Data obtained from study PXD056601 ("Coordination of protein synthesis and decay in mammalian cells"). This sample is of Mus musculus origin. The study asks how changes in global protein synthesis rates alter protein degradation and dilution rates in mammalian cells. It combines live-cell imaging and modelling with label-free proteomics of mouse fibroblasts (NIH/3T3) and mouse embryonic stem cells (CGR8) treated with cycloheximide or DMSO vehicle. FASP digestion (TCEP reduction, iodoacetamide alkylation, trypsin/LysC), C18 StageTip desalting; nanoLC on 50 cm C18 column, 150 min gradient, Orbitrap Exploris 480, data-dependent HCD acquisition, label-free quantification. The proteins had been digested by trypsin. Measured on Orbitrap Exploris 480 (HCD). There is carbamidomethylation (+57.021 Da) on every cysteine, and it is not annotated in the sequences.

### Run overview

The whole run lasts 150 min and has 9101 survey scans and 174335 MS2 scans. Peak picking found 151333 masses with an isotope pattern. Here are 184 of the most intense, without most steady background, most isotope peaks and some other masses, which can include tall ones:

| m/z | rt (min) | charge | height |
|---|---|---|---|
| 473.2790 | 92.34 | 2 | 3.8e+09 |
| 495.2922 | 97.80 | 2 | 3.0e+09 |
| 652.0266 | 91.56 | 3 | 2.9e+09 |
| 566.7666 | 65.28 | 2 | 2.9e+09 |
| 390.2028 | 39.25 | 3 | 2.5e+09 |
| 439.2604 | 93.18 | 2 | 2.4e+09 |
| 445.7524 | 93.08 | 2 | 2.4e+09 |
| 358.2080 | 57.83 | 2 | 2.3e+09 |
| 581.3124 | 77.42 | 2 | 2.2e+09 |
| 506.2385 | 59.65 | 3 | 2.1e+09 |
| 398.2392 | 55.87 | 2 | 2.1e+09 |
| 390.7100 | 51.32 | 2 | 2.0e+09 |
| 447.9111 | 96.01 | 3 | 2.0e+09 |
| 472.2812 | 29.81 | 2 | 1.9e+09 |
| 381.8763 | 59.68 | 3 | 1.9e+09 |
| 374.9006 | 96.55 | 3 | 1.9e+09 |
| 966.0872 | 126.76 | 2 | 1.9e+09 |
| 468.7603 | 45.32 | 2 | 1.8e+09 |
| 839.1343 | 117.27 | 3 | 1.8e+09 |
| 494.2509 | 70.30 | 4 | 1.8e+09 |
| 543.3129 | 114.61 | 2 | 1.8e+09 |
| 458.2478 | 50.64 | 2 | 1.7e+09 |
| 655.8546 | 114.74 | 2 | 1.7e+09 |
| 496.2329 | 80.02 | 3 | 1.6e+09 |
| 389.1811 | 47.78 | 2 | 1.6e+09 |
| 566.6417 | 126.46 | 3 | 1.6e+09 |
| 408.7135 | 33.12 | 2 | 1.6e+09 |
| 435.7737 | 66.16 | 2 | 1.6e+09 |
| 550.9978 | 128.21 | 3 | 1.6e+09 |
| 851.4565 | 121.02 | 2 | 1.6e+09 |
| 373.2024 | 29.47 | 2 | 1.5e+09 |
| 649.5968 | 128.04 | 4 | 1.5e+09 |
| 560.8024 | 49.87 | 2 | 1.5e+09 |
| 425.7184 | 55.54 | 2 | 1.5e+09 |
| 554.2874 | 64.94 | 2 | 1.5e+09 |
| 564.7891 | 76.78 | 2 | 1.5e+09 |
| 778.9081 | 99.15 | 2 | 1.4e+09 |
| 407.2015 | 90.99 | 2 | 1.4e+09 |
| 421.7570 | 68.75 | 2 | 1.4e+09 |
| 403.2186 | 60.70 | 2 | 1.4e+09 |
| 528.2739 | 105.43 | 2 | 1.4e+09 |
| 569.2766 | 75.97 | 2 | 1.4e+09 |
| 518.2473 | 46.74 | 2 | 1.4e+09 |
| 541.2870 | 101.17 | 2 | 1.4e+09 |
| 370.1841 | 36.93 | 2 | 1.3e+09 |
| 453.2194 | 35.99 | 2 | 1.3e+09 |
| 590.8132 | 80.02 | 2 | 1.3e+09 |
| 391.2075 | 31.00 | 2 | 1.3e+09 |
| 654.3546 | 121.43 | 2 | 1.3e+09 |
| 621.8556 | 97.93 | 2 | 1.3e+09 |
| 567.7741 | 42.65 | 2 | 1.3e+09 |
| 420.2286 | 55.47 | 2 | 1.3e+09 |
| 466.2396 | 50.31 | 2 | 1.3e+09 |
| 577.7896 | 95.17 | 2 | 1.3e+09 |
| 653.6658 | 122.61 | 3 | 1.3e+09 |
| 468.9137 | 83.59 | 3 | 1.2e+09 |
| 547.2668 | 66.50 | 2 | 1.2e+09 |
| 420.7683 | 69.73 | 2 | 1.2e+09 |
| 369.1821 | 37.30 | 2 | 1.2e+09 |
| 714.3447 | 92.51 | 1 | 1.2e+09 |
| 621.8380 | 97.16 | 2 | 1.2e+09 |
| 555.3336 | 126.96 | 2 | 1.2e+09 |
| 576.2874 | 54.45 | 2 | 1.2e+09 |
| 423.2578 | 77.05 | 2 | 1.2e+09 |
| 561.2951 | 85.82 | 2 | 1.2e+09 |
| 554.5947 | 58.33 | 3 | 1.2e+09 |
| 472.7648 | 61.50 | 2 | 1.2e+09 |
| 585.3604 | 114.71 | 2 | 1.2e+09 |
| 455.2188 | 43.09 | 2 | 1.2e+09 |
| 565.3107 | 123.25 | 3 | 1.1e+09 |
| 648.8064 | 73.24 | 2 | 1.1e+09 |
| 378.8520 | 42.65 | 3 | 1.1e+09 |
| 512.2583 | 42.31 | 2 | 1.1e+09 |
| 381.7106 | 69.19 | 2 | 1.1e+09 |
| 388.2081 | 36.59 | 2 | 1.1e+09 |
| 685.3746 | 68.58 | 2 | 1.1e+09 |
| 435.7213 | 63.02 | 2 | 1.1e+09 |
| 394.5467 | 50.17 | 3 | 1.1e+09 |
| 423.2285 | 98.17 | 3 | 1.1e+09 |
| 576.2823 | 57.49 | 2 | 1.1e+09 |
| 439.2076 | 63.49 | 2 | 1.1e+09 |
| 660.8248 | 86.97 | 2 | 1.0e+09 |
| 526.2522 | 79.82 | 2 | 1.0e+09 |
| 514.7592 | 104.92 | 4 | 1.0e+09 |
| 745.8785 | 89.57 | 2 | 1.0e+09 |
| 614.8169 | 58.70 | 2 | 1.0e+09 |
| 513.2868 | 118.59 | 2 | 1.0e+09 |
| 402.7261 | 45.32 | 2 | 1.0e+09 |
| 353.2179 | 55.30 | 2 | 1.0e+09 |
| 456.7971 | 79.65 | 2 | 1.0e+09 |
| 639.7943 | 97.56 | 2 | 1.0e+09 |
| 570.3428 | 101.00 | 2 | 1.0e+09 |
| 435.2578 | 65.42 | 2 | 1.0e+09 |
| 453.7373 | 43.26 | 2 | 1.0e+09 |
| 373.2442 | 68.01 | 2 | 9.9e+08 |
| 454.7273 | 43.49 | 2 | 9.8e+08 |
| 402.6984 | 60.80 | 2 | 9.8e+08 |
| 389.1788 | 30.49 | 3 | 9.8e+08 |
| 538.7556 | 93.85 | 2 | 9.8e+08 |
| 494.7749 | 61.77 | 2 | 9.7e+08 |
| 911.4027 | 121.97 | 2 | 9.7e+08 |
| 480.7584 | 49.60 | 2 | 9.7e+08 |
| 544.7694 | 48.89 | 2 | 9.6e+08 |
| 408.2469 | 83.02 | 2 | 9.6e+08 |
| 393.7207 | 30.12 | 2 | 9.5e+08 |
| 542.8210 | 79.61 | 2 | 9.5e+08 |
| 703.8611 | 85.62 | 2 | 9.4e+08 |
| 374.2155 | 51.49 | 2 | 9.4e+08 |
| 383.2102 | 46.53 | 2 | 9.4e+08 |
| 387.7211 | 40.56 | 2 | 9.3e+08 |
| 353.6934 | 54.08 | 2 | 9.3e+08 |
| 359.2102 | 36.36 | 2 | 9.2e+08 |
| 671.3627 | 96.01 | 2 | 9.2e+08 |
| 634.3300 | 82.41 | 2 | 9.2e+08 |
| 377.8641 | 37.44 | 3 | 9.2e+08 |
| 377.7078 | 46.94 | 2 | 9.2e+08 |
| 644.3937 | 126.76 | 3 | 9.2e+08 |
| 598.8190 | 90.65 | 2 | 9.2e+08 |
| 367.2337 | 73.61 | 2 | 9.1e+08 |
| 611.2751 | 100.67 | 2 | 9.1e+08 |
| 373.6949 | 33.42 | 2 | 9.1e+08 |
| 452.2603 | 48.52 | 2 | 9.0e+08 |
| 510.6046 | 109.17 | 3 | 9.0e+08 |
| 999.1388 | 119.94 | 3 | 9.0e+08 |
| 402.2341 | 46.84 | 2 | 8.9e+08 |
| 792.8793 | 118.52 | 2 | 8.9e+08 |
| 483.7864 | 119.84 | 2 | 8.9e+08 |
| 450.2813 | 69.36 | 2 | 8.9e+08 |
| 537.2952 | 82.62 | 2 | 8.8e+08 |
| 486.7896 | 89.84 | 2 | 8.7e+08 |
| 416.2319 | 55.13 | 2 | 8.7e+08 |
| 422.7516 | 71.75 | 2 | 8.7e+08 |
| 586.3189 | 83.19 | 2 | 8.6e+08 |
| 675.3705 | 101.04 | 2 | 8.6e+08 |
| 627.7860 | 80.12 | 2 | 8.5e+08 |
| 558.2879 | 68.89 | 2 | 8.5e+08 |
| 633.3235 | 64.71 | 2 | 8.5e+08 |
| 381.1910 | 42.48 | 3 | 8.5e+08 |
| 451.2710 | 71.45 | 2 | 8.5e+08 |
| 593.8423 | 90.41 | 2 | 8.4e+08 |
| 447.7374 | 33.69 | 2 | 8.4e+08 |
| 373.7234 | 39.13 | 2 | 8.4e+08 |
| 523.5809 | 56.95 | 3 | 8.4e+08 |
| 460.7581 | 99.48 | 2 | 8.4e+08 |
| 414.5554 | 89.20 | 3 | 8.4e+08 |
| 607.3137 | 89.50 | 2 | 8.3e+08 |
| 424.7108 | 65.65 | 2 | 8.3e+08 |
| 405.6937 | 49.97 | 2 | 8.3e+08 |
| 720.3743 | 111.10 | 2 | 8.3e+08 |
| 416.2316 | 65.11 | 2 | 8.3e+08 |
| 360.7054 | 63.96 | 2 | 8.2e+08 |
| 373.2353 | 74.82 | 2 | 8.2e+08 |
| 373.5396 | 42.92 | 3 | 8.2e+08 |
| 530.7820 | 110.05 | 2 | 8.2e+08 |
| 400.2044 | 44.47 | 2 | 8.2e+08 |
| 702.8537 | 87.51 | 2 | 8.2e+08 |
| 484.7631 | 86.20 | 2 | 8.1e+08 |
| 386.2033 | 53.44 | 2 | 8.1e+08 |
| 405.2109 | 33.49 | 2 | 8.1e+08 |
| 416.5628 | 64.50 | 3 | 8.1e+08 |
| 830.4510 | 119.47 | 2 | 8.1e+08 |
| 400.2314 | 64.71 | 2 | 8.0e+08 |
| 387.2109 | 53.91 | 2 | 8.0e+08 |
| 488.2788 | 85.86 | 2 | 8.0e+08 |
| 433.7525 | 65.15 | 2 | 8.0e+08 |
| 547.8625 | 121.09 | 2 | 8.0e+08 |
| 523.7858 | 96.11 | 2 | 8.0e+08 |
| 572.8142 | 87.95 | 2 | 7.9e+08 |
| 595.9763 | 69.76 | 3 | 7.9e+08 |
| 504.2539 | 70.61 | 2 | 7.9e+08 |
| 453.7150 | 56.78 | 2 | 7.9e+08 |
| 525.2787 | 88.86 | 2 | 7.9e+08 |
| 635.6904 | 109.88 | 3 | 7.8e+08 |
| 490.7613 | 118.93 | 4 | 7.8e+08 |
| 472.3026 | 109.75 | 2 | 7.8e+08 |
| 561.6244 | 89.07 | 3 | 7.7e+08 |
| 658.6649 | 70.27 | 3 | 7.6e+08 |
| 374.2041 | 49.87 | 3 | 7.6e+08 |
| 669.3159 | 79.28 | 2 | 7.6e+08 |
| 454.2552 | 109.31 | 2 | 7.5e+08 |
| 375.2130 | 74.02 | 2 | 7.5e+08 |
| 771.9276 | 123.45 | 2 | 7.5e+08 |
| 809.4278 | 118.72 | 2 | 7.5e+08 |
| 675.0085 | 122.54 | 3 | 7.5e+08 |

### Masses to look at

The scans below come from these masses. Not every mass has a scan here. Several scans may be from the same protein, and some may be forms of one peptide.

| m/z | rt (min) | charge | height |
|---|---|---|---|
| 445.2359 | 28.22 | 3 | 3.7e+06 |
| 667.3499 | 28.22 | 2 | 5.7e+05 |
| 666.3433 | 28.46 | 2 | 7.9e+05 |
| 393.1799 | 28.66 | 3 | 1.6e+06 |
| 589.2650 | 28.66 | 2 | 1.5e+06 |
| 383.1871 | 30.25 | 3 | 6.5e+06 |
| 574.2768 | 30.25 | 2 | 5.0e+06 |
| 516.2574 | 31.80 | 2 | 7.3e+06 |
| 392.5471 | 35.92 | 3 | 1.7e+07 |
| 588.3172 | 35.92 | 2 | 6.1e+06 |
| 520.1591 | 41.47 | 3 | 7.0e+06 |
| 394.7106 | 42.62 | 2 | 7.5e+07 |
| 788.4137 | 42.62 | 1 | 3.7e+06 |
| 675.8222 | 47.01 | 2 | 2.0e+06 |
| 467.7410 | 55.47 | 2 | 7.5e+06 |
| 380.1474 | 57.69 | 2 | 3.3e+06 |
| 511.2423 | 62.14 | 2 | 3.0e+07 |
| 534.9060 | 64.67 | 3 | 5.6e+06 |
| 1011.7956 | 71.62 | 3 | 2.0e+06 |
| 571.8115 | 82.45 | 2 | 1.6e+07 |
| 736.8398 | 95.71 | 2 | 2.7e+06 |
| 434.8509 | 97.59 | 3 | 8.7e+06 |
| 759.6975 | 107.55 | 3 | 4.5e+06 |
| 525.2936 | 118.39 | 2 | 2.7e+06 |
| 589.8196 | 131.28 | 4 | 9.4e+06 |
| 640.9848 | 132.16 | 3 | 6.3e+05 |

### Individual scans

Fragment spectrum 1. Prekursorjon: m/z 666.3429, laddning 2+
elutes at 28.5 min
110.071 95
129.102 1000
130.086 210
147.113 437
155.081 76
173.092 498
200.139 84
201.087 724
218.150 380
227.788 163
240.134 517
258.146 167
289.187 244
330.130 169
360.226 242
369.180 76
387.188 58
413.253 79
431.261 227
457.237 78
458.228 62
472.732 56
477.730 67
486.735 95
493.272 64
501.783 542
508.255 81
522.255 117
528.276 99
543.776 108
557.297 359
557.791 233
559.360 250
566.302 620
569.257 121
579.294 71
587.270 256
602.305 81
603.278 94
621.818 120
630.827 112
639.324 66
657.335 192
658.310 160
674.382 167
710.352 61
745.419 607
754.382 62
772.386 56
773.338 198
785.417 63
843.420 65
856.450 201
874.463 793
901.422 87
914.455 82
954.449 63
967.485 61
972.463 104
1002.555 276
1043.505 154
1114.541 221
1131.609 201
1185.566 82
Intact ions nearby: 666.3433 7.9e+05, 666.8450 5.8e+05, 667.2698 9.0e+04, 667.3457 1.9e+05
Fragment annotation:
m/z 147.11: y1
m/z 218.15: y2
m/z 289.19: y3
m/z 360.23: y4
m/z 431.26: y5
m/z 559.36: y6
m/z 674.38: y7
m/z 745.42: y8
m/z 874.46: y9
m/z 1002.56: y10
m/z 501.78: y10(2+)
m/z 1131.61: y11
m/z 566.30: y11(2+)
m/z 630.83: y12(2+)
m/z 201.09: b2
m/z 330.13: b3
m/z 458.23: b4
m/z 587.27: b5
m/z 658.31: b6
m/z 773.34: b7
m/z 901.42: b8
m/z 972.46: b9
m/z 486.74: b9(2+)
m/z 1043.51: b10
m/z 522.26: b10(2+)
m/z 1114.54: b11
m/z 1185.57: b12
m/z 129.10: y1-H2O
m/z 130.09: y1-NH3
m/z 200.14: y2-H2O
m/z 856.45: y9-H2O
m/z 493.27: y10-NH3(2+)
m/z 557.30: y11-H2O(2+)
m/z 557.79: y11-NH3(2+)
m/z 621.82: y12-H2O(2+)
m/z 569.26: b5-H2O
m/z 954.45: b9-H2O
m/z 477.73: b9-H2O(2+)
m/z 173.09: a2
m/z 657.34: parent-H2O(2+)
m/z 240.13: EK-H2O internal
m/z 258.15: EK internal
m/z 369.18: EEK-H2O internal
m/z 387.19: EEK internal
Proposed sequence: AEEKEADKAAAAK [secure, 99%]
Source protein: Brain acid soluble protein 1 (Basp1, Q91XV3)

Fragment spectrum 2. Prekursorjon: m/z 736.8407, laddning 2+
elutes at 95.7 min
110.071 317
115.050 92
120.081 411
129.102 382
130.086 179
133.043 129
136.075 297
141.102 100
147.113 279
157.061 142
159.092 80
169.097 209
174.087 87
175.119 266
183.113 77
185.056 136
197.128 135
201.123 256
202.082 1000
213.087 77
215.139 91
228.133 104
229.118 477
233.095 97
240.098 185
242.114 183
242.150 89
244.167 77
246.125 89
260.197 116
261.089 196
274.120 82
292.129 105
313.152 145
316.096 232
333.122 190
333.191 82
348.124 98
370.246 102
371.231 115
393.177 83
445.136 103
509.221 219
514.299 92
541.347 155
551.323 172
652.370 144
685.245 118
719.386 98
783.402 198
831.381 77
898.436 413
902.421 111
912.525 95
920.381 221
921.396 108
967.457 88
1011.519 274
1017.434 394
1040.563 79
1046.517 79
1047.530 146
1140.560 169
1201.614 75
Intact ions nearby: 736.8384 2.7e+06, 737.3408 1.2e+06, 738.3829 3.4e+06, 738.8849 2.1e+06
Fragment annotation:
m/z 147.11: y1
m/z 260.20: y2
m/z 551.32: y4
m/z 652.37: y5
m/z 783.40: y6
m/z 898.44: y7
m/z 1011.52: y8
m/z 1140.56: y9
m/z 202.08: b2
m/z 333.12: b3
m/z 129.10: y1-H2O
m/z 130.09: y1-NH3
m/z 370.25: y3-H2O
m/z 371.23: y3-NH3
m/z 185.06: b2-NH3
m/z 316.10: b3-NH3
m/z 445.14: b4-NH3
m/z 174.09: a2
m/z 348.12: DMT internal
m/z 393.18: TYQ internal
m/z 136.08: imm(Y)
Proposed sequence: SNMEIDMTYQLK [secure, 99%]
Source protein: Rho-associated protein kinase 2 (Rock2, P70336)

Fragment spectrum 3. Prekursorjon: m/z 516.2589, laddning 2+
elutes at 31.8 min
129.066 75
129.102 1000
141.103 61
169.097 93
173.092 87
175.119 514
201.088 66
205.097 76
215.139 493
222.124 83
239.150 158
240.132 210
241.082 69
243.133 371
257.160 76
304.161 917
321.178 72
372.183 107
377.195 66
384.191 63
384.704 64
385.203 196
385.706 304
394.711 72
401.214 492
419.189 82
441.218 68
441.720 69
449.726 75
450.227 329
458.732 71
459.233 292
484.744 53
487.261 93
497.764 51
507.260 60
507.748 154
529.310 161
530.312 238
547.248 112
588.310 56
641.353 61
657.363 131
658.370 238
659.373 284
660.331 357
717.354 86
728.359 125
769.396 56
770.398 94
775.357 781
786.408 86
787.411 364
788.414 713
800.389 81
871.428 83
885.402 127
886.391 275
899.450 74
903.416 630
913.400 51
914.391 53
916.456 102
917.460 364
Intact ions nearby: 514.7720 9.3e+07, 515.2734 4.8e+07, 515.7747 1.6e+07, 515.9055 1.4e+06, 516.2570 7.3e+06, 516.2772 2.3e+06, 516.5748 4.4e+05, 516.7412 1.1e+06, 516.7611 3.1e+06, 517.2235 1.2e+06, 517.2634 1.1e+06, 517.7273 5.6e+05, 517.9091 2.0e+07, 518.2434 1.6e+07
Fragment annotation:
m/z 175.12: y1
m/z 304.16: y2
m/z 419.19: y3
m/z 547.25: y4
m/z 660.33: y5
m/z 775.36: y6
m/z 903.42: y7
m/z 257.16: b2
m/z 728.36: b6
m/z 885.40: y7-H2O
m/z 886.39: y7-NH3
m/z 239.15: b2-H2O
m/z 240.13: b2-NH3
m/z 507.75: parent-NH3(2+)
Proposed sequence: KQDLQDER [secure, 99%]
Source protein: Rho-associated protein kinase 2 (Rock2, P70336)
Probable second peptide in the scan: LEEQKPER, 2+, precursor 514.77. Ions: b2 243.13, y3 401.21, y4 529.31, y5 657.36, y6 786.41

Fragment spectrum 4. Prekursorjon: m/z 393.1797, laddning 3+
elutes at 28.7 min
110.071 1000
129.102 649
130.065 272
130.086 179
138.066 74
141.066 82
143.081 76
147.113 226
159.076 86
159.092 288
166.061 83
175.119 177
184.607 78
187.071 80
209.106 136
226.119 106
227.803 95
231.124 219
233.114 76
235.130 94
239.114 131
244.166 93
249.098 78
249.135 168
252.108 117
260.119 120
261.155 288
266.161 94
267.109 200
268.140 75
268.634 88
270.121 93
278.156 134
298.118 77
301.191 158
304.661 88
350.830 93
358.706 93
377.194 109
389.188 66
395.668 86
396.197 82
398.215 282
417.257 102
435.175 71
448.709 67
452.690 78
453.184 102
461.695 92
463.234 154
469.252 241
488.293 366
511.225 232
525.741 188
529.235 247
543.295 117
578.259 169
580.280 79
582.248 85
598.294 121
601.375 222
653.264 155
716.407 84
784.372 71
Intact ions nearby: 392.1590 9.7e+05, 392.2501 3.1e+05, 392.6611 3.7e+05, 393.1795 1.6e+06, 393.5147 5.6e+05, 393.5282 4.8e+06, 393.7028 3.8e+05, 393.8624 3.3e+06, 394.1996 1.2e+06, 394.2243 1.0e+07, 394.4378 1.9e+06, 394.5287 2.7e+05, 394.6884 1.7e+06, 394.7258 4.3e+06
Fragment annotation:
m/z 147.11: y1
m/z 278.16: y2
m/z 463.23: y4
m/z 578.26: y5
m/z 529.24: b4
m/z 129.10: y1-H2O
m/z 130.09: y1-NH3
m/z 389.19: y3-NH3
m/z 268.14: b2-H2O
m/z 396.20: b3-H2O
m/z 511.23: b4-H2O
Proposed sequence: ERQDADGQMK [secure, 99%]
Source protein: Rho-associated protein kinase 2 (Rock2, P70336)
Probable second peptide in the scan: KHEWEAHNK, 3+, precursor 393.53. Ions: y2 261.16, b2 266.16, y3 398.22, y4 469.25, y5 598.29, y6 784.37

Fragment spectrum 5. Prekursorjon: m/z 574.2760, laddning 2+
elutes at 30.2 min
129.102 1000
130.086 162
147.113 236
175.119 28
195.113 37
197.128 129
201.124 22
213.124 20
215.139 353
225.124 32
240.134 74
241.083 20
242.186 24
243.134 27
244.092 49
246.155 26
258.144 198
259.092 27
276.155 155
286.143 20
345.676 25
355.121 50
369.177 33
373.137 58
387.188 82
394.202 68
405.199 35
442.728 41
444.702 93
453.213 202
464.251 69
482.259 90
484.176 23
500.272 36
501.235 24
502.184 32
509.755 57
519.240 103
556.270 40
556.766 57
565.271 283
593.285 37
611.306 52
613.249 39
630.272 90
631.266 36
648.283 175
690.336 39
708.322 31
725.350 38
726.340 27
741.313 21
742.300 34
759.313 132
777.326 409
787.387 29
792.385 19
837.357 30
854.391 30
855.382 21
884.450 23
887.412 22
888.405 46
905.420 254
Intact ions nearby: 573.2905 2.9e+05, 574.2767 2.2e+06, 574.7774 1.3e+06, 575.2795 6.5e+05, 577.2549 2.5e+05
Fragment annotation:
m/z 147.11: y1
m/z 276.16: y2
m/z 405.20: y3
m/z 519.24: y4
m/z 648.28: y5
m/z 777.33: y6
m/z 905.42: y7
m/z 453.21: y7(2+)
m/z 509.76: y8(2+)
m/z 243.13: b2
m/z 500.27: b4
m/z 129.10: y1-H2O
m/z 130.09: y1-NH3
m/z 258.14: y2-H2O
m/z 387.19: y3-H2O
m/z 501.24: y4-H2O
m/z 630.27: y5-H2O
m/z 759.31: y6-H2O
m/z 887.41: y7-H2O
m/z 444.70: y7-NH3(2+)
m/z 225.12: b2-H2O
m/z 482.26: b4-H2O
m/z 611.31: b5-H2O
m/z 725.35: b6-H2O
m/z 854.39: b7-H2O
m/z 215.14: a2
m/z 565.27: parent-H2O(2+)
m/z 241.08: EE-H2O internal
m/z 242.19: LK internal
m/z 244.09: EN internal
m/z 259.09: EE internal
m/z 373.14: EEN internal
Proposed sequence: ELKEENEEK [secure, 99%]
Source protein: Rho-associated protein kinase 2 (Rock2, P70336)

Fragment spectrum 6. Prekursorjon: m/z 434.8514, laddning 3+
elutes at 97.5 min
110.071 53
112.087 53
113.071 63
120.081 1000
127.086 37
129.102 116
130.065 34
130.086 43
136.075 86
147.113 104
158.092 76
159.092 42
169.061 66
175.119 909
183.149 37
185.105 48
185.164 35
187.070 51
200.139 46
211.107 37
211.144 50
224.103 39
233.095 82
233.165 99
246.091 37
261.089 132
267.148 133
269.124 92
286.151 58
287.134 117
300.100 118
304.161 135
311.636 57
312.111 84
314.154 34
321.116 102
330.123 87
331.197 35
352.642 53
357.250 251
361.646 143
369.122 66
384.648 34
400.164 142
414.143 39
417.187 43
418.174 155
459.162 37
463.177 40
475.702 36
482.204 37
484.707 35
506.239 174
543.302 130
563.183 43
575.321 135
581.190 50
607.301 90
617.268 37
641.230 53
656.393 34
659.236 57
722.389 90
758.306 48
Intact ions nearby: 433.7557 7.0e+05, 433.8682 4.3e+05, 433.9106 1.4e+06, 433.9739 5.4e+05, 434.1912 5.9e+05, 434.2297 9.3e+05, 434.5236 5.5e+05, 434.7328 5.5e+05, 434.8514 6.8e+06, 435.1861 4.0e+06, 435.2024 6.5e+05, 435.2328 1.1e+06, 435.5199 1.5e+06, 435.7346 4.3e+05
Fragment annotation:
m/z 175.12: y1
m/z 459.16: y3
m/z 659.24: y5
m/z 330.12: y5(2+)
m/z 758.31: y6
m/z 187.07: b2
m/z 158.09: y1-NH3
m/z 641.23: y5-H2O
m/z 321.12: y5-H2O(2+)
m/z 484.71: y8-NH3(2+)
m/z 169.06: b2-H2O
m/z 300.10: b3-H2O
m/z 414.14: b4-H2O
m/z 112.09: imm(R-NH3)
Proposed sequence: EGMNIVEAMER + an aluminium ion in place of three protons (+23.958 Da) (site open) [probable, 90%]
Source protein: Peptidyl-prolyl cis-trans isomerase A (Ppia, P17742)

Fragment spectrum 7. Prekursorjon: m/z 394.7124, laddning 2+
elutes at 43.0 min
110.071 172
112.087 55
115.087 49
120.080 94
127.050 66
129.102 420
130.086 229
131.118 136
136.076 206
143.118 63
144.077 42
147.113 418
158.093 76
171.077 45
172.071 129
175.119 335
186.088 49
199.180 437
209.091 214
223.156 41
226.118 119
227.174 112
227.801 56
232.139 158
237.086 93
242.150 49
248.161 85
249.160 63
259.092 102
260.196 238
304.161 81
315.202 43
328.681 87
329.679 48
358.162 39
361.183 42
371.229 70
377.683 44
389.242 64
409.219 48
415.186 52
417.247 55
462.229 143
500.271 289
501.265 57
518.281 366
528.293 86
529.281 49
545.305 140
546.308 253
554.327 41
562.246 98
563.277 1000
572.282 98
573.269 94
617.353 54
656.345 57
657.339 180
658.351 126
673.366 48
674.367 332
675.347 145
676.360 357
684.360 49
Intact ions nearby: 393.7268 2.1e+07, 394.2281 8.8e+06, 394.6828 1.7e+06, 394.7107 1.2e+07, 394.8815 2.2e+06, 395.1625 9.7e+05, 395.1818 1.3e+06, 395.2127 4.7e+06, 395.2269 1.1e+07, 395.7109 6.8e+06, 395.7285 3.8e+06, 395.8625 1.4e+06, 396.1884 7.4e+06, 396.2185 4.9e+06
Fragment annotation:
m/z 147.11: y1
m/z 260.20: y2
m/z 389.24: y3
m/z 518.28: y4
m/z 617.35: y5
m/z 674.37: y6
m/z 172.07: b2
m/z 129.10: y1-H2O
m/z 130.09: y1-NH3
m/z 371.23: y3-H2O
m/z 500.27: y4-H2O
m/z 501.27: y4-NH3
m/z 657.34: y6-NH3
m/z 328.68: y6-H2O(2+)
m/z 144.08: a2
m/z 358.16: VEE internal
Proposed sequence: NGVEEIK [secure, 99%]
Source protein: Rho-associated protein kinase 2 (Rock2, P70336) (or a close relative)

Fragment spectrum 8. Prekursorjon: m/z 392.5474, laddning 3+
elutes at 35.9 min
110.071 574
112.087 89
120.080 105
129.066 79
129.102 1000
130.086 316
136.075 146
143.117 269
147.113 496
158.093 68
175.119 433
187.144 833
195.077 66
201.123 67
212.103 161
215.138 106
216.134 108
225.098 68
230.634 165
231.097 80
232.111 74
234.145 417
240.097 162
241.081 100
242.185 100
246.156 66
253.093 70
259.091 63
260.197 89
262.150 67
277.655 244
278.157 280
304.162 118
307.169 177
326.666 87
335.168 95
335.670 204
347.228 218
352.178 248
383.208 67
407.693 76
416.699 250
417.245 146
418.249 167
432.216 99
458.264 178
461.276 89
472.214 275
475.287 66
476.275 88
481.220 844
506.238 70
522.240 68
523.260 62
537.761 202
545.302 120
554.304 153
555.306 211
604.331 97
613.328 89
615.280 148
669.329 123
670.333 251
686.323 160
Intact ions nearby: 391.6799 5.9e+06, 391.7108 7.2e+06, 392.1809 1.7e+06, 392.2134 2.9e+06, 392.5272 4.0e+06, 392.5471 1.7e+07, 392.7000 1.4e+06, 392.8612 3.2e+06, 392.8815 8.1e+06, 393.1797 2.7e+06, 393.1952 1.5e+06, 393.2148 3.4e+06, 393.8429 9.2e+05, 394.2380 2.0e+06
Fragment annotation:
m/z 147.11: y1
m/z 234.15: y2
m/z 347.23: y3
m/z 475.29: y4
m/z 604.33: y5
m/z 242.19: b2
m/z 129.10: y1-H2O
m/z 130.09: y1-NH3
m/z 216.13: y2-H2O
m/z 458.26: y4-NH3
m/z 523.26: y9-NH3(2+)
Proposed sequence: LKDSQEQLSK [secure, 99%]
Source protein: Rho-associated protein kinase 2 (Rock2, P70336)

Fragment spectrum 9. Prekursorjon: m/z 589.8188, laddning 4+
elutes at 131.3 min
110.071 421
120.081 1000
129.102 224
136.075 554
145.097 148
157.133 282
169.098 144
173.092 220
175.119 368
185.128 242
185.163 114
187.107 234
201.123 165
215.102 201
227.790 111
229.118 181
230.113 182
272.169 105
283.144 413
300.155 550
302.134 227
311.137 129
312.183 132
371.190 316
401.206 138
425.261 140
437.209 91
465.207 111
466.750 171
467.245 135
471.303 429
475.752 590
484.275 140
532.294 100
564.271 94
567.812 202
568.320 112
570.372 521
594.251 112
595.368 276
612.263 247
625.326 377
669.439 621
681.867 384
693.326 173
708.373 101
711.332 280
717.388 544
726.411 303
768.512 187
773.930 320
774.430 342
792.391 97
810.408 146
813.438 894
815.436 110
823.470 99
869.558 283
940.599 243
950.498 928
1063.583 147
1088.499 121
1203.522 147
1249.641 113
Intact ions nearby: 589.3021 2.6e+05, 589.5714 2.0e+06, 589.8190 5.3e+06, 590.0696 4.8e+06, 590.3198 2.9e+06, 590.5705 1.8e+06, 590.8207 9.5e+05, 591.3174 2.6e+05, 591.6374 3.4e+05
Fragment annotation:
m/z 175.12: y1
m/z 425.26: y3
m/z 595.37: y5
m/z 726.41: y6
m/z 813.44: y7
m/z 950.50: y8
m/z 475.75: y8(2+)
m/z 1063.58: y9
m/z 532.29: y9(2+)
m/z 567.81: y10(2+)
m/z 1249.64: y11
m/z 625.33: y11(2+)
m/z 681.87: y12(2+)
m/z 717.39: y13(2+)
m/z 773.93: y14(2+)
m/z 823.47: y15(2+)
m/z 311.14: b2
m/z 612.26: b5
m/z 711.33: b6
m/z 810.41: b7
m/z 466.75: y8-H2O(2+)
m/z 467.25: y8-NH3(2+)
m/z 708.37: y13-H2O(2+)
m/z 465.21: b4-H2O
m/z 594.25: b5-H2O
m/z 693.33: b6-H2O
m/z 792.39: b7-H2O
m/z 283.14: a2
m/z 145.10: TA-CO internal
m/z 157.13: LA-CO internal
m/z 173.09: TA internal
m/z 185.13: LA internal
m/z 201.12: EV-CO internal
m/z 229.12: EV internal
m/z 300.16: AEV internal
m/z 302.13: TAE internal
m/z 371.19: ALDA internal
m/z 110.07: imm(H)
m/z 120.08: imm(F)
m/z 136.08: imm(Y)
m/z 774.43: y14(2+) 13C
Proposed sequence: FYTAEVVLALDAIHSMGLIHR [secure, 99%]
Source protein: Rho-associated protein kinase 2 (Rock2, P70336)

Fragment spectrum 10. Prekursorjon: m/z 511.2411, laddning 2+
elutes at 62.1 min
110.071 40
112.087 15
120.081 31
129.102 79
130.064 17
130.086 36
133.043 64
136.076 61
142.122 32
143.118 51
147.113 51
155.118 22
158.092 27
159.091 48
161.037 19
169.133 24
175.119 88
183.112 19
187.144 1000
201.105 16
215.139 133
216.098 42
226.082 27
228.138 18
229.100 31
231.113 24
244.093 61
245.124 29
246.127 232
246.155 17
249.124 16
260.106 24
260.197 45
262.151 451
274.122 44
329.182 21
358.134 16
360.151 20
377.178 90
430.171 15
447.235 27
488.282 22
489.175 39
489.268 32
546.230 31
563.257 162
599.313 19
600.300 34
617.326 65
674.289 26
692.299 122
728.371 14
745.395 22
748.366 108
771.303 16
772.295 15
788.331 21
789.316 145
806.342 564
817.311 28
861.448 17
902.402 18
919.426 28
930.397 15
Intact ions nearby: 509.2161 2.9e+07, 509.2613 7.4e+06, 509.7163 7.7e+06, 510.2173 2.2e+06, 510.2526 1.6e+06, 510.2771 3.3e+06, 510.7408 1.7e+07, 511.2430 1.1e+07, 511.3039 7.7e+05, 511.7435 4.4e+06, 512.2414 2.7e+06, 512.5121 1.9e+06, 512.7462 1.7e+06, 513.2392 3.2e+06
Fragment annotation:
m/z 147.11: y1
m/z 260.20: y2
m/z 489.27: y4
m/z 617.33: y5
m/z 748.37: y6
m/z 861.45: y7
m/z 274.12: b2
m/z 129.10: y1-H2O
m/z 130.09: y1-NH3
m/z 599.31: y5-H2O
m/z 600.30: y5-NH3
m/z 133.04: a1
m/z 246.13: a2
Proposed sequence: CLMQNDLK [secure, 98%]
Source protein: Rho-associated protein kinase 2 (Rock2, P70336)
Probable second peptide in the scan: TLNEWDSR, 2+, precursor 510.74. Ions: y1 175.12, b2 215.14, y2 262.15, b3 329.18, y3 377.18, y4 563.26, y5 692.30, y6 806.34, y7 919.43

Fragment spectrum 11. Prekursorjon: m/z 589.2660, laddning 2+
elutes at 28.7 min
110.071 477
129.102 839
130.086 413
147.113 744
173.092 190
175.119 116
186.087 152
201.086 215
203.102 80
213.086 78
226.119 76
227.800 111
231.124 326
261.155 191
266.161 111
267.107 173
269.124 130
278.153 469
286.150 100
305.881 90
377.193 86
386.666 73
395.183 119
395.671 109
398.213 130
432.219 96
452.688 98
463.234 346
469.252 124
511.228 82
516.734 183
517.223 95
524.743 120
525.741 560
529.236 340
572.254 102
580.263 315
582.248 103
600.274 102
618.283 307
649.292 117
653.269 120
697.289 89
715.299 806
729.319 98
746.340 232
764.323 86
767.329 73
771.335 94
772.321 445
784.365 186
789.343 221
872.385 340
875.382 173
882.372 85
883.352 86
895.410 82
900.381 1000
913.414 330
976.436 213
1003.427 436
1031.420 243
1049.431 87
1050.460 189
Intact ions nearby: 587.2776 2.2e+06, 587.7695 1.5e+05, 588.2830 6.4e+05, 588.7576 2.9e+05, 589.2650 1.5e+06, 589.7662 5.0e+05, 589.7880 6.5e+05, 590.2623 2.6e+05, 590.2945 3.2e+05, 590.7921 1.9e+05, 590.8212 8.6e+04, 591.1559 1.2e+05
Same neutral mass as scan 4, at another charge and at about the same time. The peaks in common include scan 4's b4, y1, y2 and y4.
Fragment annotation:
m/z 147.11: y1
m/z 278.15: y2
m/z 463.23: y4
m/z 649.29: y6
m/z 764.32: y7
m/z 524.74: y9(2+)
m/z 286.15: b2
m/z 529.24: b4
m/z 600.27: b5
m/z 715.30: b6
m/z 772.32: b7
m/z 386.67: b7(2+)
m/z 900.38: b8
m/z 1031.42: b9
m/z 129.10: y1-H2O
m/z 130.09: y1-NH3
m/z 269.12: b2-NH3
m/z 511.23: b4-H2O
m/z 697.29: b6-H2O
m/z 882.37: b8-H2O
m/z 883.35: b8-NH3
m/z 872.39: a8
m/z 1003.43: a9
m/z 580.26: parent-H2O(2+)
m/z 186.09: GQ internal
Proposed sequence: ERQDADGQMK [secure, 99%]
Source protein: Rho-associated protein kinase 2 (Rock2, P70336)

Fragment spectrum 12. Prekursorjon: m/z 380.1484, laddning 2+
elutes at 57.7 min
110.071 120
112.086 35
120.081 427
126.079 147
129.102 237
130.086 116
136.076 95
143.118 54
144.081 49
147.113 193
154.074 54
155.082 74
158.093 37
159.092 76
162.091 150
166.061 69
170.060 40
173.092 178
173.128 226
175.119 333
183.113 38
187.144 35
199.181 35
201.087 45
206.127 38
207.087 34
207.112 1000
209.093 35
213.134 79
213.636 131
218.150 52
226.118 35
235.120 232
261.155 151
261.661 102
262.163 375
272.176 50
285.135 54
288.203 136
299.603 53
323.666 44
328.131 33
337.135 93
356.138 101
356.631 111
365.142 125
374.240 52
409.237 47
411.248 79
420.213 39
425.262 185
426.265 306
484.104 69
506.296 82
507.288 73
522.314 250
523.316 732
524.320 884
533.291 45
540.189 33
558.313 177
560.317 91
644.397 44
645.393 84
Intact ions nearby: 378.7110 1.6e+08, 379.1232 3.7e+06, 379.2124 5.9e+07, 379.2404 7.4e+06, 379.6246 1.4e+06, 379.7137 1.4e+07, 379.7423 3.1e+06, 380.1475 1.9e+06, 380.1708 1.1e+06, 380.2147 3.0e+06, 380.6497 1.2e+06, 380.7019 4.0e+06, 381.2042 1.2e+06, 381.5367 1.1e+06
Fragment annotation: none
Proposed sequence: no reliable match

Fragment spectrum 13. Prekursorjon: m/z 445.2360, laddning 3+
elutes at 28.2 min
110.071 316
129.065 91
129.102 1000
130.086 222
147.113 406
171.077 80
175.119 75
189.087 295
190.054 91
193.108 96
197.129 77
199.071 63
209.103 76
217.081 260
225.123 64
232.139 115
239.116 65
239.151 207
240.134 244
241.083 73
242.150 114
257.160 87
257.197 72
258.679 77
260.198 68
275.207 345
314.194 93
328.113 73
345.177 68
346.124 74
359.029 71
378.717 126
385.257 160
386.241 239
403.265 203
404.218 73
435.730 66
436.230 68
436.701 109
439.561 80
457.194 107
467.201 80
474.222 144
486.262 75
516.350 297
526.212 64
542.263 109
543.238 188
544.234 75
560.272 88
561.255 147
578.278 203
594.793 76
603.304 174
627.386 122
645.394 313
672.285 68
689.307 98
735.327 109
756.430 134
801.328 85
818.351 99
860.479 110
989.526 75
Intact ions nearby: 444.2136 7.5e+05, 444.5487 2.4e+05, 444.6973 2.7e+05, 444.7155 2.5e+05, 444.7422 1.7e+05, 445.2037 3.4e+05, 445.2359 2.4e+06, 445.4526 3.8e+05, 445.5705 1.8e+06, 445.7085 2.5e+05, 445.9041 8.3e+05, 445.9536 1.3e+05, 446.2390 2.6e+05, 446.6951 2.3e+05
Fragment annotation:
m/z 147.11: y1
m/z 275.21: y2
m/z 403.27: y3
m/z 516.35: y4
m/z 258.68: y4(2+)
m/z 645.39: y5
m/z 860.48: y7
m/z 989.53: y8
m/z 603.30: y10(2+)
m/z 345.18: b3
m/z 474.22: b4
m/z 561.26: b5
m/z 689.31: b6
m/z 818.35: b7
m/z 129.10: y1-H2O
m/z 130.09: y1-NH3
m/z 257.20: y2-H2O
m/z 385.26: y3-H2O
m/z 386.24: y3-NH3
m/z 627.39: y5-H2O
m/z 314.19: y5-H2O(2+)
m/z 756.43: y6-NH3
m/z 378.72: y6-NH3(2+)
m/z 486.26: y8-H2O(2+)
m/z 594.79: y10-NH3(2+)
m/z 457.19: b4-NH3
m/z 543.24: b5-H2O
m/z 672.29: b6-NH3
m/z 801.33: b7-NH3
m/z 439.56: parent-NH3(3+)
m/z 189.09: SE-CO internal
m/z 199.07: SE-H2O internal
m/z 217.08: SE internal
m/z 242.15: IQ internal
m/z 257.16: QK internal
m/z 328.11: SEE-H2O internal
m/z 346.12: SEE internal
Proposed sequence: KSEESQEIQKK [secure, 99%]
Source protein: Rho-associated protein kinase 2 (Rock2, P70336)

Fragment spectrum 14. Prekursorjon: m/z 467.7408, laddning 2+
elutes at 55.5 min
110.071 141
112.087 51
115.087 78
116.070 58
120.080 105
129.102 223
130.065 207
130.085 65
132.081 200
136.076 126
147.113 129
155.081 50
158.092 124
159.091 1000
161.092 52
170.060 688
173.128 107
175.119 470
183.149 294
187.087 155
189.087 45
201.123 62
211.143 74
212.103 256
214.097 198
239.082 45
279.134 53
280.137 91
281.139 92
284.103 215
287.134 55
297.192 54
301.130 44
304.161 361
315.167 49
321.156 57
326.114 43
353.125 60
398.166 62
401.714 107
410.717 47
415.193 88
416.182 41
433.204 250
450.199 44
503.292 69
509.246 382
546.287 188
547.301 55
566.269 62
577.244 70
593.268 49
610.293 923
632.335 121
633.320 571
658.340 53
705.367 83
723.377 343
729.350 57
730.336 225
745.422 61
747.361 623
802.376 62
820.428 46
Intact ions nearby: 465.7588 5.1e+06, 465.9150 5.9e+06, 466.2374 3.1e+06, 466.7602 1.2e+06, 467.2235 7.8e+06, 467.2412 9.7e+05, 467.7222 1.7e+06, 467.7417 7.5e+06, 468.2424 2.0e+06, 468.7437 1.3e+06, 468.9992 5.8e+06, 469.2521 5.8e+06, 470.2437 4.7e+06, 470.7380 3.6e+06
Fragment annotation:
m/z 175.12: y1
m/z 509.25: y4
m/z 610.29: y5
m/z 723.38: y6
m/z 820.43: y7
m/z 410.72: y7(2+)
m/z 212.10: b3
m/z 158.09: y1-NH3
m/z 321.16: y2-NH3
m/z 593.27: y5-NH3
m/z 705.37: y6-H2O
m/z 401.71: y7-H2O(2+)
m/z 112.09: imm(R-NH3)
m/z 136.08: imm(Y)
Proposed sequence: GGPLTGNYR [secure, 99%]
Source protein: Carbonic anhydrase 13 (Ca13, Q9D6N1)
Probable second peptide in the scan: WNSIEER, 2+, precursor 467.22. Ions: b2 301.13, y2 304.16, y3 433.20, y4 546.29, y5 633.32, y6 747.36

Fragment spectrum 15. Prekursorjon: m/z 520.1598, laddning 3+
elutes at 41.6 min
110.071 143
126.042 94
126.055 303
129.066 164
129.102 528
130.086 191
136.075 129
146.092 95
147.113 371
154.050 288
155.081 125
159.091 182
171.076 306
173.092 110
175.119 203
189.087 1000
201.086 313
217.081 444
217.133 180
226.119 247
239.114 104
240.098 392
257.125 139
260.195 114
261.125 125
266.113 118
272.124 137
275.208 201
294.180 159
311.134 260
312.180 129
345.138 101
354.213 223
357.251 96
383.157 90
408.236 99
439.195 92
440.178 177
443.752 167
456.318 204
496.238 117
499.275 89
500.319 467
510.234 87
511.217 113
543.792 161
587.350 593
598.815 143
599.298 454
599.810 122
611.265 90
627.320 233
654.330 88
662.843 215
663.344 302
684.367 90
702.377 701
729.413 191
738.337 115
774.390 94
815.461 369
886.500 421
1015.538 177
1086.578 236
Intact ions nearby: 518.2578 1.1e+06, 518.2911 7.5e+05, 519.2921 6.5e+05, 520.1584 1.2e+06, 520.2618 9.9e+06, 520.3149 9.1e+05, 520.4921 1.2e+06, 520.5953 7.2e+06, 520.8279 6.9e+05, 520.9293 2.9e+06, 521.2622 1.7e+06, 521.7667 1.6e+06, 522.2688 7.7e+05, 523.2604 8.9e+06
Fragment annotation: none
Proposed sequence: no reliable match
Some peaks fit a peptide that may have been co-isolated: SEQQAEALDSPQKK, 3+, precursor 520.26. Ions: y1 147.11, b2 217.08, y2 275.21, b3 345.14, y4 500.32, y5 587.35, y6 702.38, y7 815.46, y8 886.50, y9 1015.54, y10 1086.58

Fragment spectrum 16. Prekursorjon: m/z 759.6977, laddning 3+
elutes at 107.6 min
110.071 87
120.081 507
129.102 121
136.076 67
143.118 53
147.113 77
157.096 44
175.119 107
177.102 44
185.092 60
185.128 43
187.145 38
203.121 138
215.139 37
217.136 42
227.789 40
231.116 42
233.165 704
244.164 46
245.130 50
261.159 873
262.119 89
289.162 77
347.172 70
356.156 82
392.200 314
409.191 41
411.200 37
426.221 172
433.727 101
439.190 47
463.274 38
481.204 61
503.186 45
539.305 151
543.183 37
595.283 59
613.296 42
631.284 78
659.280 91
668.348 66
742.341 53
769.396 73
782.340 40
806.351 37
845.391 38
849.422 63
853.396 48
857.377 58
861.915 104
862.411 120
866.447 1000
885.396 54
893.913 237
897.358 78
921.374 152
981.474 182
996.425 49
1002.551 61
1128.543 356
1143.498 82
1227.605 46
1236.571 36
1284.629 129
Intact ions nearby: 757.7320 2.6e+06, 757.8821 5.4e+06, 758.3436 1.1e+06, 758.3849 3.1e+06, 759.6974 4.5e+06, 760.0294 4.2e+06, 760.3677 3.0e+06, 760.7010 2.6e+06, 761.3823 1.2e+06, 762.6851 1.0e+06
Fragment annotation:
m/z 175.12: y1
m/z 289.16: y2
m/z 426.22: y3
m/z 539.31: y4
m/z 668.35: y5
m/z 769.40: y6
m/z 866.45: y7
m/z 433.73: y7(2+)
m/z 981.47: y8
m/z 1128.54: y9
m/z 1227.61: y10
m/z 1284.63: y11
m/z 845.39: y15(2+)
m/z 893.91: y16(2+)
m/z 261.16: b2
m/z 392.20: b3
m/z 409.19: y3-NH3
m/z 849.42: y7-NH3
m/z 861.92: y16-CH4SO(2+)
m/z 885.40: y16-NH3(2+)
m/z 233.17: a2
m/z 129.10: GV-CO internal
m/z 157.10: GV internal
m/z 185.09: PS internal
m/z 203.12: MV-CO internal
m/z 217.14: IM-CO internal
m/z 231.12: MV internal
m/z 245.13: IM internal
m/z 356.16: PSGN internal
m/z 110.07: imm(H)
m/z 120.08: imm(F)
m/z 862.41: y16-CH4SO(2+) 13C
Proposed sequence: FIMVPSGNM(ox)GVFDPTEIHNR [secure, 99%]
Source protein: Protein cornichon homolog 4 (Cnih4, Q9CX13)

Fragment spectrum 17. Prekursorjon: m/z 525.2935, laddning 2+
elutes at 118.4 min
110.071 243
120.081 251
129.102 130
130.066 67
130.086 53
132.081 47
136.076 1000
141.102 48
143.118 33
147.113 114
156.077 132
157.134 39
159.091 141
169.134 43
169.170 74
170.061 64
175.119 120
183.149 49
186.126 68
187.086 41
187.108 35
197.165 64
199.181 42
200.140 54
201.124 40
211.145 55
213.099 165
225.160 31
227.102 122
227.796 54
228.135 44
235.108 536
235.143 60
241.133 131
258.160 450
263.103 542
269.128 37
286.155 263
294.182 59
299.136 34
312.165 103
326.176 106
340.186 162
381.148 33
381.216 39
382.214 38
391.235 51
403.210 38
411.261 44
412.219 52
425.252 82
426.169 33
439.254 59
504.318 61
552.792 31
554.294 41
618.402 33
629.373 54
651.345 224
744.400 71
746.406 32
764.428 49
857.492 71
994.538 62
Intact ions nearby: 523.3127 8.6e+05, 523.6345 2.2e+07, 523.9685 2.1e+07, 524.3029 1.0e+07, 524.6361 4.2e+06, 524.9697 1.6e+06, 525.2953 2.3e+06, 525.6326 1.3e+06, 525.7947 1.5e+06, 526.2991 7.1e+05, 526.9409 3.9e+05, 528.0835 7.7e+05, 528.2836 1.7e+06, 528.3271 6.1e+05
Fragment annotation:
m/z 156.08: y1
m/z 213.10: y2
m/z 312.17: y3
m/z 425.25: y4
m/z 554.29: y5
m/z 651.35: y6
m/z 326.18: y6(2+)
m/z 764.43: y7
m/z 286.16: b2
m/z 258.16: a2
m/z 340.19: IPE internal
m/z 439.25: VIPE internal
m/z 110.07: imm(H)
m/z 159.09: imm(W)
Proposed sequence: WVIPELVGH [secure, 99%]
Source protein: Protein cornichon homolog 4 (Cnih4, Q9CX13)

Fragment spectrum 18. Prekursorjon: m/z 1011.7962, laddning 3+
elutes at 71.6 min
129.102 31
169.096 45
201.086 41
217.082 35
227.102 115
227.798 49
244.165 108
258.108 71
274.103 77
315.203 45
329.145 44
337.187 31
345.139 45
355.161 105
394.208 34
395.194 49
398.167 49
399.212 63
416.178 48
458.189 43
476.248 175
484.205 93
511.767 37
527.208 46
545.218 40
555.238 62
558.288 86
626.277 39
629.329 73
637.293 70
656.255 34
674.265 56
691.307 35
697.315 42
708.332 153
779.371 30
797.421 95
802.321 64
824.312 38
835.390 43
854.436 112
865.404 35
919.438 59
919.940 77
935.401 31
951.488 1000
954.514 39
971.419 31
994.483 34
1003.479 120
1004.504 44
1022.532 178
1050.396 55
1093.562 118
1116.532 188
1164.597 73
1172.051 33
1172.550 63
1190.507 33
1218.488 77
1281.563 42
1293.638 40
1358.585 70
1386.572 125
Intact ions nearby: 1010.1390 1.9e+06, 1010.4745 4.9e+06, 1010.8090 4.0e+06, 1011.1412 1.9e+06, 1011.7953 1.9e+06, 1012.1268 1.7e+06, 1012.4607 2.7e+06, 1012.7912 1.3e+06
Fragment annotation:
m/z 244.17: y2
m/z 315.20: y3
m/z 558.29: y6
m/z 629.33: y7
m/z 797.42: y9
m/z 399.21: y9(2+)
m/z 854.44: y10
m/z 951.49: y11
m/z 476.25: y11(2+)
m/z 1022.53: y12
m/z 511.77: y12(2+)
m/z 1093.56: y13
m/z 1164.60: y14
m/z 1293.64: y15
m/z 835.39: y18(2+)
m/z 919.44: y20(2+)
m/z 1003.48: y22(2+)
m/z 1116.53: y24(2+)
m/z 217.08: b2
m/z 274.10: b3
m/z 345.14: b4
m/z 416.18: b5
m/z 545.22: b6
m/z 674.27: b7
m/z 802.32: b8
m/z 129.10: y1-H2O
m/z 1004.50: y12-H2O
m/z 994.48: y22-H2O(2+)
m/z 1172.05: y25-NH3(2+)
m/z 398.17: b5-H2O
m/z 527.21: b6-H2O
m/z 656.26: b7-H2O
m/z 169.10: PA internal
m/z 201.09: AE internal
m/z 227.10: PE internal
m/z 258.11: EQ internal
m/z 329.15: QEA internal
m/z 337.19: PAPA internal
m/z 355.16: EQP internal
m/z 394.21: PGPAA internal
m/z 395.19: PEPA internal
m/z 458.19: AEEQ internal
m/z 484.21: EEQP internal
m/z 919.94: y20(2+) 13C
m/z 1172.55: y25-NH3(2+) 13C
Proposed sequence: SEGAAEEQPEPAPAPEQEAAAPGPAAGGEAPK plus a sodium ion in place of a proton (+21.982 Da), site not determined [probable, 90%]
Source protein: Brain acid soluble protein 1 (Basp1, Q91XV3)

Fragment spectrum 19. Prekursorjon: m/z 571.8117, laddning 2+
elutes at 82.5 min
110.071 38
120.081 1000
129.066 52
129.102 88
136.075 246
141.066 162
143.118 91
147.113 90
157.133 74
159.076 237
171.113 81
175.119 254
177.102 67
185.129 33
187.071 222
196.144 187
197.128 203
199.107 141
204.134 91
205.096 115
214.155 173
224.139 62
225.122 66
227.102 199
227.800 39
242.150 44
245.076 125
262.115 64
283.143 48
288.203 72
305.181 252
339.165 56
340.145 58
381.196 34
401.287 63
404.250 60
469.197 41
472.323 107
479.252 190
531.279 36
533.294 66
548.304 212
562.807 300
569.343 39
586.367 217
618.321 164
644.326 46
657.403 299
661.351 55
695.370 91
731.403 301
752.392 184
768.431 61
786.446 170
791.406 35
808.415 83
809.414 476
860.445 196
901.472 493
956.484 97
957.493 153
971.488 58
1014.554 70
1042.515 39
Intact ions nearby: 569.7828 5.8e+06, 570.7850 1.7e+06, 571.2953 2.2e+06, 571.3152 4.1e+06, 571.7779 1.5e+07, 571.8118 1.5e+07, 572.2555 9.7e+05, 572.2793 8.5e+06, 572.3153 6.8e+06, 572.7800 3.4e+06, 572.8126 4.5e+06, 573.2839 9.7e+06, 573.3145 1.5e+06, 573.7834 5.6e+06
Fragment annotation:
m/z 175.12: y1
m/z 288.20: y2
m/z 401.29: y3
m/z 472.32: y4
m/z 586.37: y5
m/z 657.40: y6
m/z 786.45: y7
m/z 901.47: y8
m/z 1014.55: y9
m/z 242.15: b2
m/z 569.34: y5-NH3
m/z 768.43: y7-H2O
m/z 224.14: b2-H2O
m/z 225.12: b2-NH3
m/z 339.17: b3-H2O
m/z 469.20: b4-NH3
m/z 214.16: a2
m/z 562.81: parent-H2O(2+)
Proposed sequence: QLDEANALLR [secure, 99%]
Source protein: Rho-associated protein kinase 2 (Rock2, P70336)

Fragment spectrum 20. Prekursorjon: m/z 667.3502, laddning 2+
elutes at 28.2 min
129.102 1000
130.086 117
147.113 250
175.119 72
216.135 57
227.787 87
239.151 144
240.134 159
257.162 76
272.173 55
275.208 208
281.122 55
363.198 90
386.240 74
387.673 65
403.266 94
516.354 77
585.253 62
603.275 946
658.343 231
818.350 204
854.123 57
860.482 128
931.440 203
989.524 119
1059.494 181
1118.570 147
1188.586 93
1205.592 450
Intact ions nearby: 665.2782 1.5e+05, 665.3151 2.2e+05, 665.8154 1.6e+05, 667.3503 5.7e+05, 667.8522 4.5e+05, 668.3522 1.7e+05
The same neutral mass as scan 13, at another charge and at about the same time. Shared peaks include scan 13's b7, y1, y2, y3, y4, y7 and y8.
Fragment annotation:
m/z 147.11: y1
m/z 275.21: y2
m/z 403.27: y3
m/z 516.35: y4
m/z 860.48: y7
m/z 989.52: y8
m/z 1118.57: y9
m/z 1205.59: y10
m/z 216.14: b2
m/z 818.35: b7
m/z 931.44: b8
m/z 1059.49: b9
m/z 129.10: y1-H2O
m/z 130.09: y1-NH3
m/z 386.24: y3-NH3
m/z 1188.59: y10-NH3
m/z 658.34: parent-H2O(2+)
m/z 257.16: QK internal
Proposed sequence: KSEESQEIQKK [secure, 99%]
Source protein: Rho-associated protein kinase 2 (Rock2, P70336)

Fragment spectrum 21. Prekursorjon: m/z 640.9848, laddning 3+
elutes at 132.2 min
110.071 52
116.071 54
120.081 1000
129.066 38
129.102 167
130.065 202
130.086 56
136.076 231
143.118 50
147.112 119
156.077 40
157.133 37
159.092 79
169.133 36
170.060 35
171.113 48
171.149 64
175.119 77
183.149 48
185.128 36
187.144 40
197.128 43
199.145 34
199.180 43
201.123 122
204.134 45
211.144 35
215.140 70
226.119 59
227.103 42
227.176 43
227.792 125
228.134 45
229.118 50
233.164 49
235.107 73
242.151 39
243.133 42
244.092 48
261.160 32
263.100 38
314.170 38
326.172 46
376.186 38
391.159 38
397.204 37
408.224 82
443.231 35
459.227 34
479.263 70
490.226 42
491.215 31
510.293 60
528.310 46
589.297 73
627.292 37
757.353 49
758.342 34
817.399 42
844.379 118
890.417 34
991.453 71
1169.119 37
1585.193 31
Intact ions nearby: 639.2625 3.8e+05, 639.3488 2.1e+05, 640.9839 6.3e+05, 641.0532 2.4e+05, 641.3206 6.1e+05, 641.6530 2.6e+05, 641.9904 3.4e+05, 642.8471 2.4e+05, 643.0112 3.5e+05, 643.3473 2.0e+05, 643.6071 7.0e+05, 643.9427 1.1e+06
Fragment annotation:
m/z 147.11: y1
m/z 408.22: y3
m/z 479.26: y4
m/z 757.35: y6
m/z 844.38: y7
m/z 991.45: y8
m/z 199.15: b2
m/z 589.30: b5
m/z 817.40: b7
m/z 129.10: y1-H2O
m/z 130.09: y1-NH3
m/z 171.15: a2
m/z 201.12: ID-CO internal
m/z 228.13: VQ internal
m/z 229.12: ID internal
m/z 233.16: FI-CO internal
m/z 235.11: FS internal
m/z 244.09: QD internal
m/z 261.16: FI internal
m/z 376.19: DFI internal
m/z 391.16: QDF internal
m/z 490.23: VQDF internal
m/z 491.22: DFID internal
m/z 120.08: imm(F)
m/z 136.08: imm(Y)
Proposed sequence: VVQDFIDIFSDYANFK [secure, 99%]
Source protein: Receptor-type tyrosine-protein phosphatase epsilon (Ptpre, P49446)

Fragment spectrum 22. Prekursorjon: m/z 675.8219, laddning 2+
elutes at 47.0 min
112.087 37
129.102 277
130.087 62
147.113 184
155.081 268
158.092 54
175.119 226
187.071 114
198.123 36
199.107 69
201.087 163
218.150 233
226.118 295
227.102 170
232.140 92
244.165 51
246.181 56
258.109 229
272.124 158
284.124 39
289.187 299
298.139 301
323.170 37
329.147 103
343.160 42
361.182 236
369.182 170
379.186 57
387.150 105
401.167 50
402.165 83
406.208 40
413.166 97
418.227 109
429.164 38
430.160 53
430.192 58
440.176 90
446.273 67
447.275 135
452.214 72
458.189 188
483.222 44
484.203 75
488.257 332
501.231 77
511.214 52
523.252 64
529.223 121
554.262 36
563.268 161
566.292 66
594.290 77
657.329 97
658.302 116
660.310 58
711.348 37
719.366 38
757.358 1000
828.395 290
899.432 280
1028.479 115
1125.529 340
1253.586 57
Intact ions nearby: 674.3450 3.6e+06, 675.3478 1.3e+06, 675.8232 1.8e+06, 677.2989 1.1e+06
Fragment annotation:
m/z 175.12: y1
m/z 232.14: y2
m/z 488.26: y6
m/z 660.31: y8
m/z 757.36: y9
m/z 379.19: y9(2+)
m/z 828.40: y10
m/z 899.43: y11
m/z 1028.48: y12
m/z 1125.53: y13
m/z 563.27: y13(2+)
m/z 1253.59: y15
m/z 155.08: b2
m/z 226.12: b3
m/z 323.17: b4
m/z 452.21: b5
m/z 523.25: b6
m/z 594.29: b7
m/z 158.09: y1-NH3
m/z 554.26: y13-H2O(2+)
m/z 198.12: a3
m/z 566.29: a7
m/z 199.11: PE-CO internal
m/z 201.09: EA internal
m/z 227.10: PE internal
m/z 272.12: EAA internal
m/z 298.14: APE internal
m/z 112.09: imm(R-NH3)
Proposed sequence: PGAPEAAPGDGAGAGR [secure, 99%]
Source protein: Rho-associated protein kinase 2 (Rock2, P70336)

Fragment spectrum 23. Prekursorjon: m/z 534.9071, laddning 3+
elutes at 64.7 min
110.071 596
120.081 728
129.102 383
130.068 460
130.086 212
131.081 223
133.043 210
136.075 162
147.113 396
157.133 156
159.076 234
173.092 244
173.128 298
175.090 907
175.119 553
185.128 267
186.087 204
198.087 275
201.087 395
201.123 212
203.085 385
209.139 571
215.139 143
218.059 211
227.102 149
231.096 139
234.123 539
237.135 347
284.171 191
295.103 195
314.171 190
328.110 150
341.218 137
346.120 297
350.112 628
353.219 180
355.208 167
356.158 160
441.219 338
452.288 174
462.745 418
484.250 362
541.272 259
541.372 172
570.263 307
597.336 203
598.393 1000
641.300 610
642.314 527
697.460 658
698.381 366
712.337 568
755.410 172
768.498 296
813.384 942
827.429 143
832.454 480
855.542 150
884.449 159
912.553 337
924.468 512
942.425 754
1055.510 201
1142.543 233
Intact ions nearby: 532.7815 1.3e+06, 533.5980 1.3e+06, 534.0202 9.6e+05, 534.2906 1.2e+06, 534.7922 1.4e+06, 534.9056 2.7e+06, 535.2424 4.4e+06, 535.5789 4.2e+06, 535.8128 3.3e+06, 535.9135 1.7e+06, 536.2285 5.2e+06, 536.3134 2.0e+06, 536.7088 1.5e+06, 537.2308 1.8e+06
Fragment annotation:
m/z 175.12: y1
m/z 441.22: y3
m/z 570.26: y4
m/z 641.30: y5
m/z 712.34: y6
m/z 813.38: y7
m/z 942.43: y8
m/z 1055.51: y9
m/z 1142.54: y10
m/z 203.09: b2
m/z 175.09: a2
m/z 110.07: imm(H)
Proposed sequence: MAEESLETAAEHER [secure, 99%]
Source protein: Exocyst complex component 6B (Exoc6b, A6H5Z3)
Probable second peptide in the scan: GTGSAVGPVVVK, 2+, precursor 535.81. Ions: y1 147.11, b2 159.08, y5 541.37, y6 598.39, y7 697.46, y8 768.50, y10 912.55

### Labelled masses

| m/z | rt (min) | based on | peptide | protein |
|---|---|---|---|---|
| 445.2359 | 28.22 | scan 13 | KSEESQEIQKK | Rock2 |
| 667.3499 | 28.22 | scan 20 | KSEESQEIQKK | Rock2 |
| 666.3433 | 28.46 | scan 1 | AEEKEADKAAAAK | Basp1 |
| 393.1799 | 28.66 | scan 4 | ERQDADGQMK | Rock2 |
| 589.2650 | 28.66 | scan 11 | ERQDADGQMK | Rock2 |
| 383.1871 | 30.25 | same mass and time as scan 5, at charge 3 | ELKEENEEK | Rock2 |
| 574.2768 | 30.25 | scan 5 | ELKEENEEK | Rock2 |
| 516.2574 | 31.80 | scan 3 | KQDLQDER | Rock2 |
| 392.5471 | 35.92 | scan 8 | LKDSQEQLSK | Rock2 |
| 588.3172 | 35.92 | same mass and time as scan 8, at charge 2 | LKDSQEQLSK | Rock2 |
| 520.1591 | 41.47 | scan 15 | unlabelled | - |
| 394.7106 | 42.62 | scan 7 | NGVEEIK | Rock2 (or a close relative) |
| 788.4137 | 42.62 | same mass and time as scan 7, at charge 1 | NGVEEIK | Rock2 (or a close relative) |
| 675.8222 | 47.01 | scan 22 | PGAPEAAPGDGAGAGR | Rock2 |
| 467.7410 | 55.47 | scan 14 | GGPLTGNYR | Ca13 |
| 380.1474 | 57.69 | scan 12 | unlabelled | - |
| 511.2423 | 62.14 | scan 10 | CLMQNDLK | Rock2 |
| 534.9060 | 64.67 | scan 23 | MAEESLETAAEHER | Exoc6b |
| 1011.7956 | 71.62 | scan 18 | SEGAAEEQPEPAPAPEQEAAAPGPAAGGEAPK with a sodium ion in place of a proton (+21.982 Da) (unlocalised) | Basp1 |
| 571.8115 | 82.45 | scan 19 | QLDEANALLR | Rock2 |
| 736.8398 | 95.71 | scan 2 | SNMEIDMTYQLK | Rock2 |
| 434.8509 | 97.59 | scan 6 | EGMNIVEAMER plus an aluminium ion in place of three protons (+23.958 Da), site not determined | Ppia |
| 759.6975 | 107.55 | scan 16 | FIMVPSGNM(ox)GVFDPTEIHNR | Cnih4 |
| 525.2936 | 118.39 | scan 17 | WVIPELVGH | Cnih4 |
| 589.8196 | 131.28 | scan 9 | FYTAEVVLALDAIHSMGLIHR | Rock2 |
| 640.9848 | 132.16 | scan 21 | VVQDFIDIFSDYANFK | Ptpre |

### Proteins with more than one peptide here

- Scans 1 and 18: 2 peptides of Brain acid soluble protein 1 (Basp1, Q91XV3). These scans cover residues 69-81 and 92-123 of its 226 residues.
- Scans 2, 3, 4, 5, 7, 8, 9, 10, 11, 13, 19, 20 and 22: 11 peptides of Rho-associated protein kinase 2 (Rock2, P70336). These scans cover residues 11-26, 193-213, 343-349, 438-448, 563-572, 684-695, 804-811, 851-860, 882-890, 901-908 and 996-1005 of its 1388 residues. 1 of the peptides could also come from a close relative.
- Scans 16 and 17: 2 peptides of Protein cornichon homolog 4 (Cnih4, Q9CX13). These scans cover residues 47-55 and 85-104 of its 139 residues.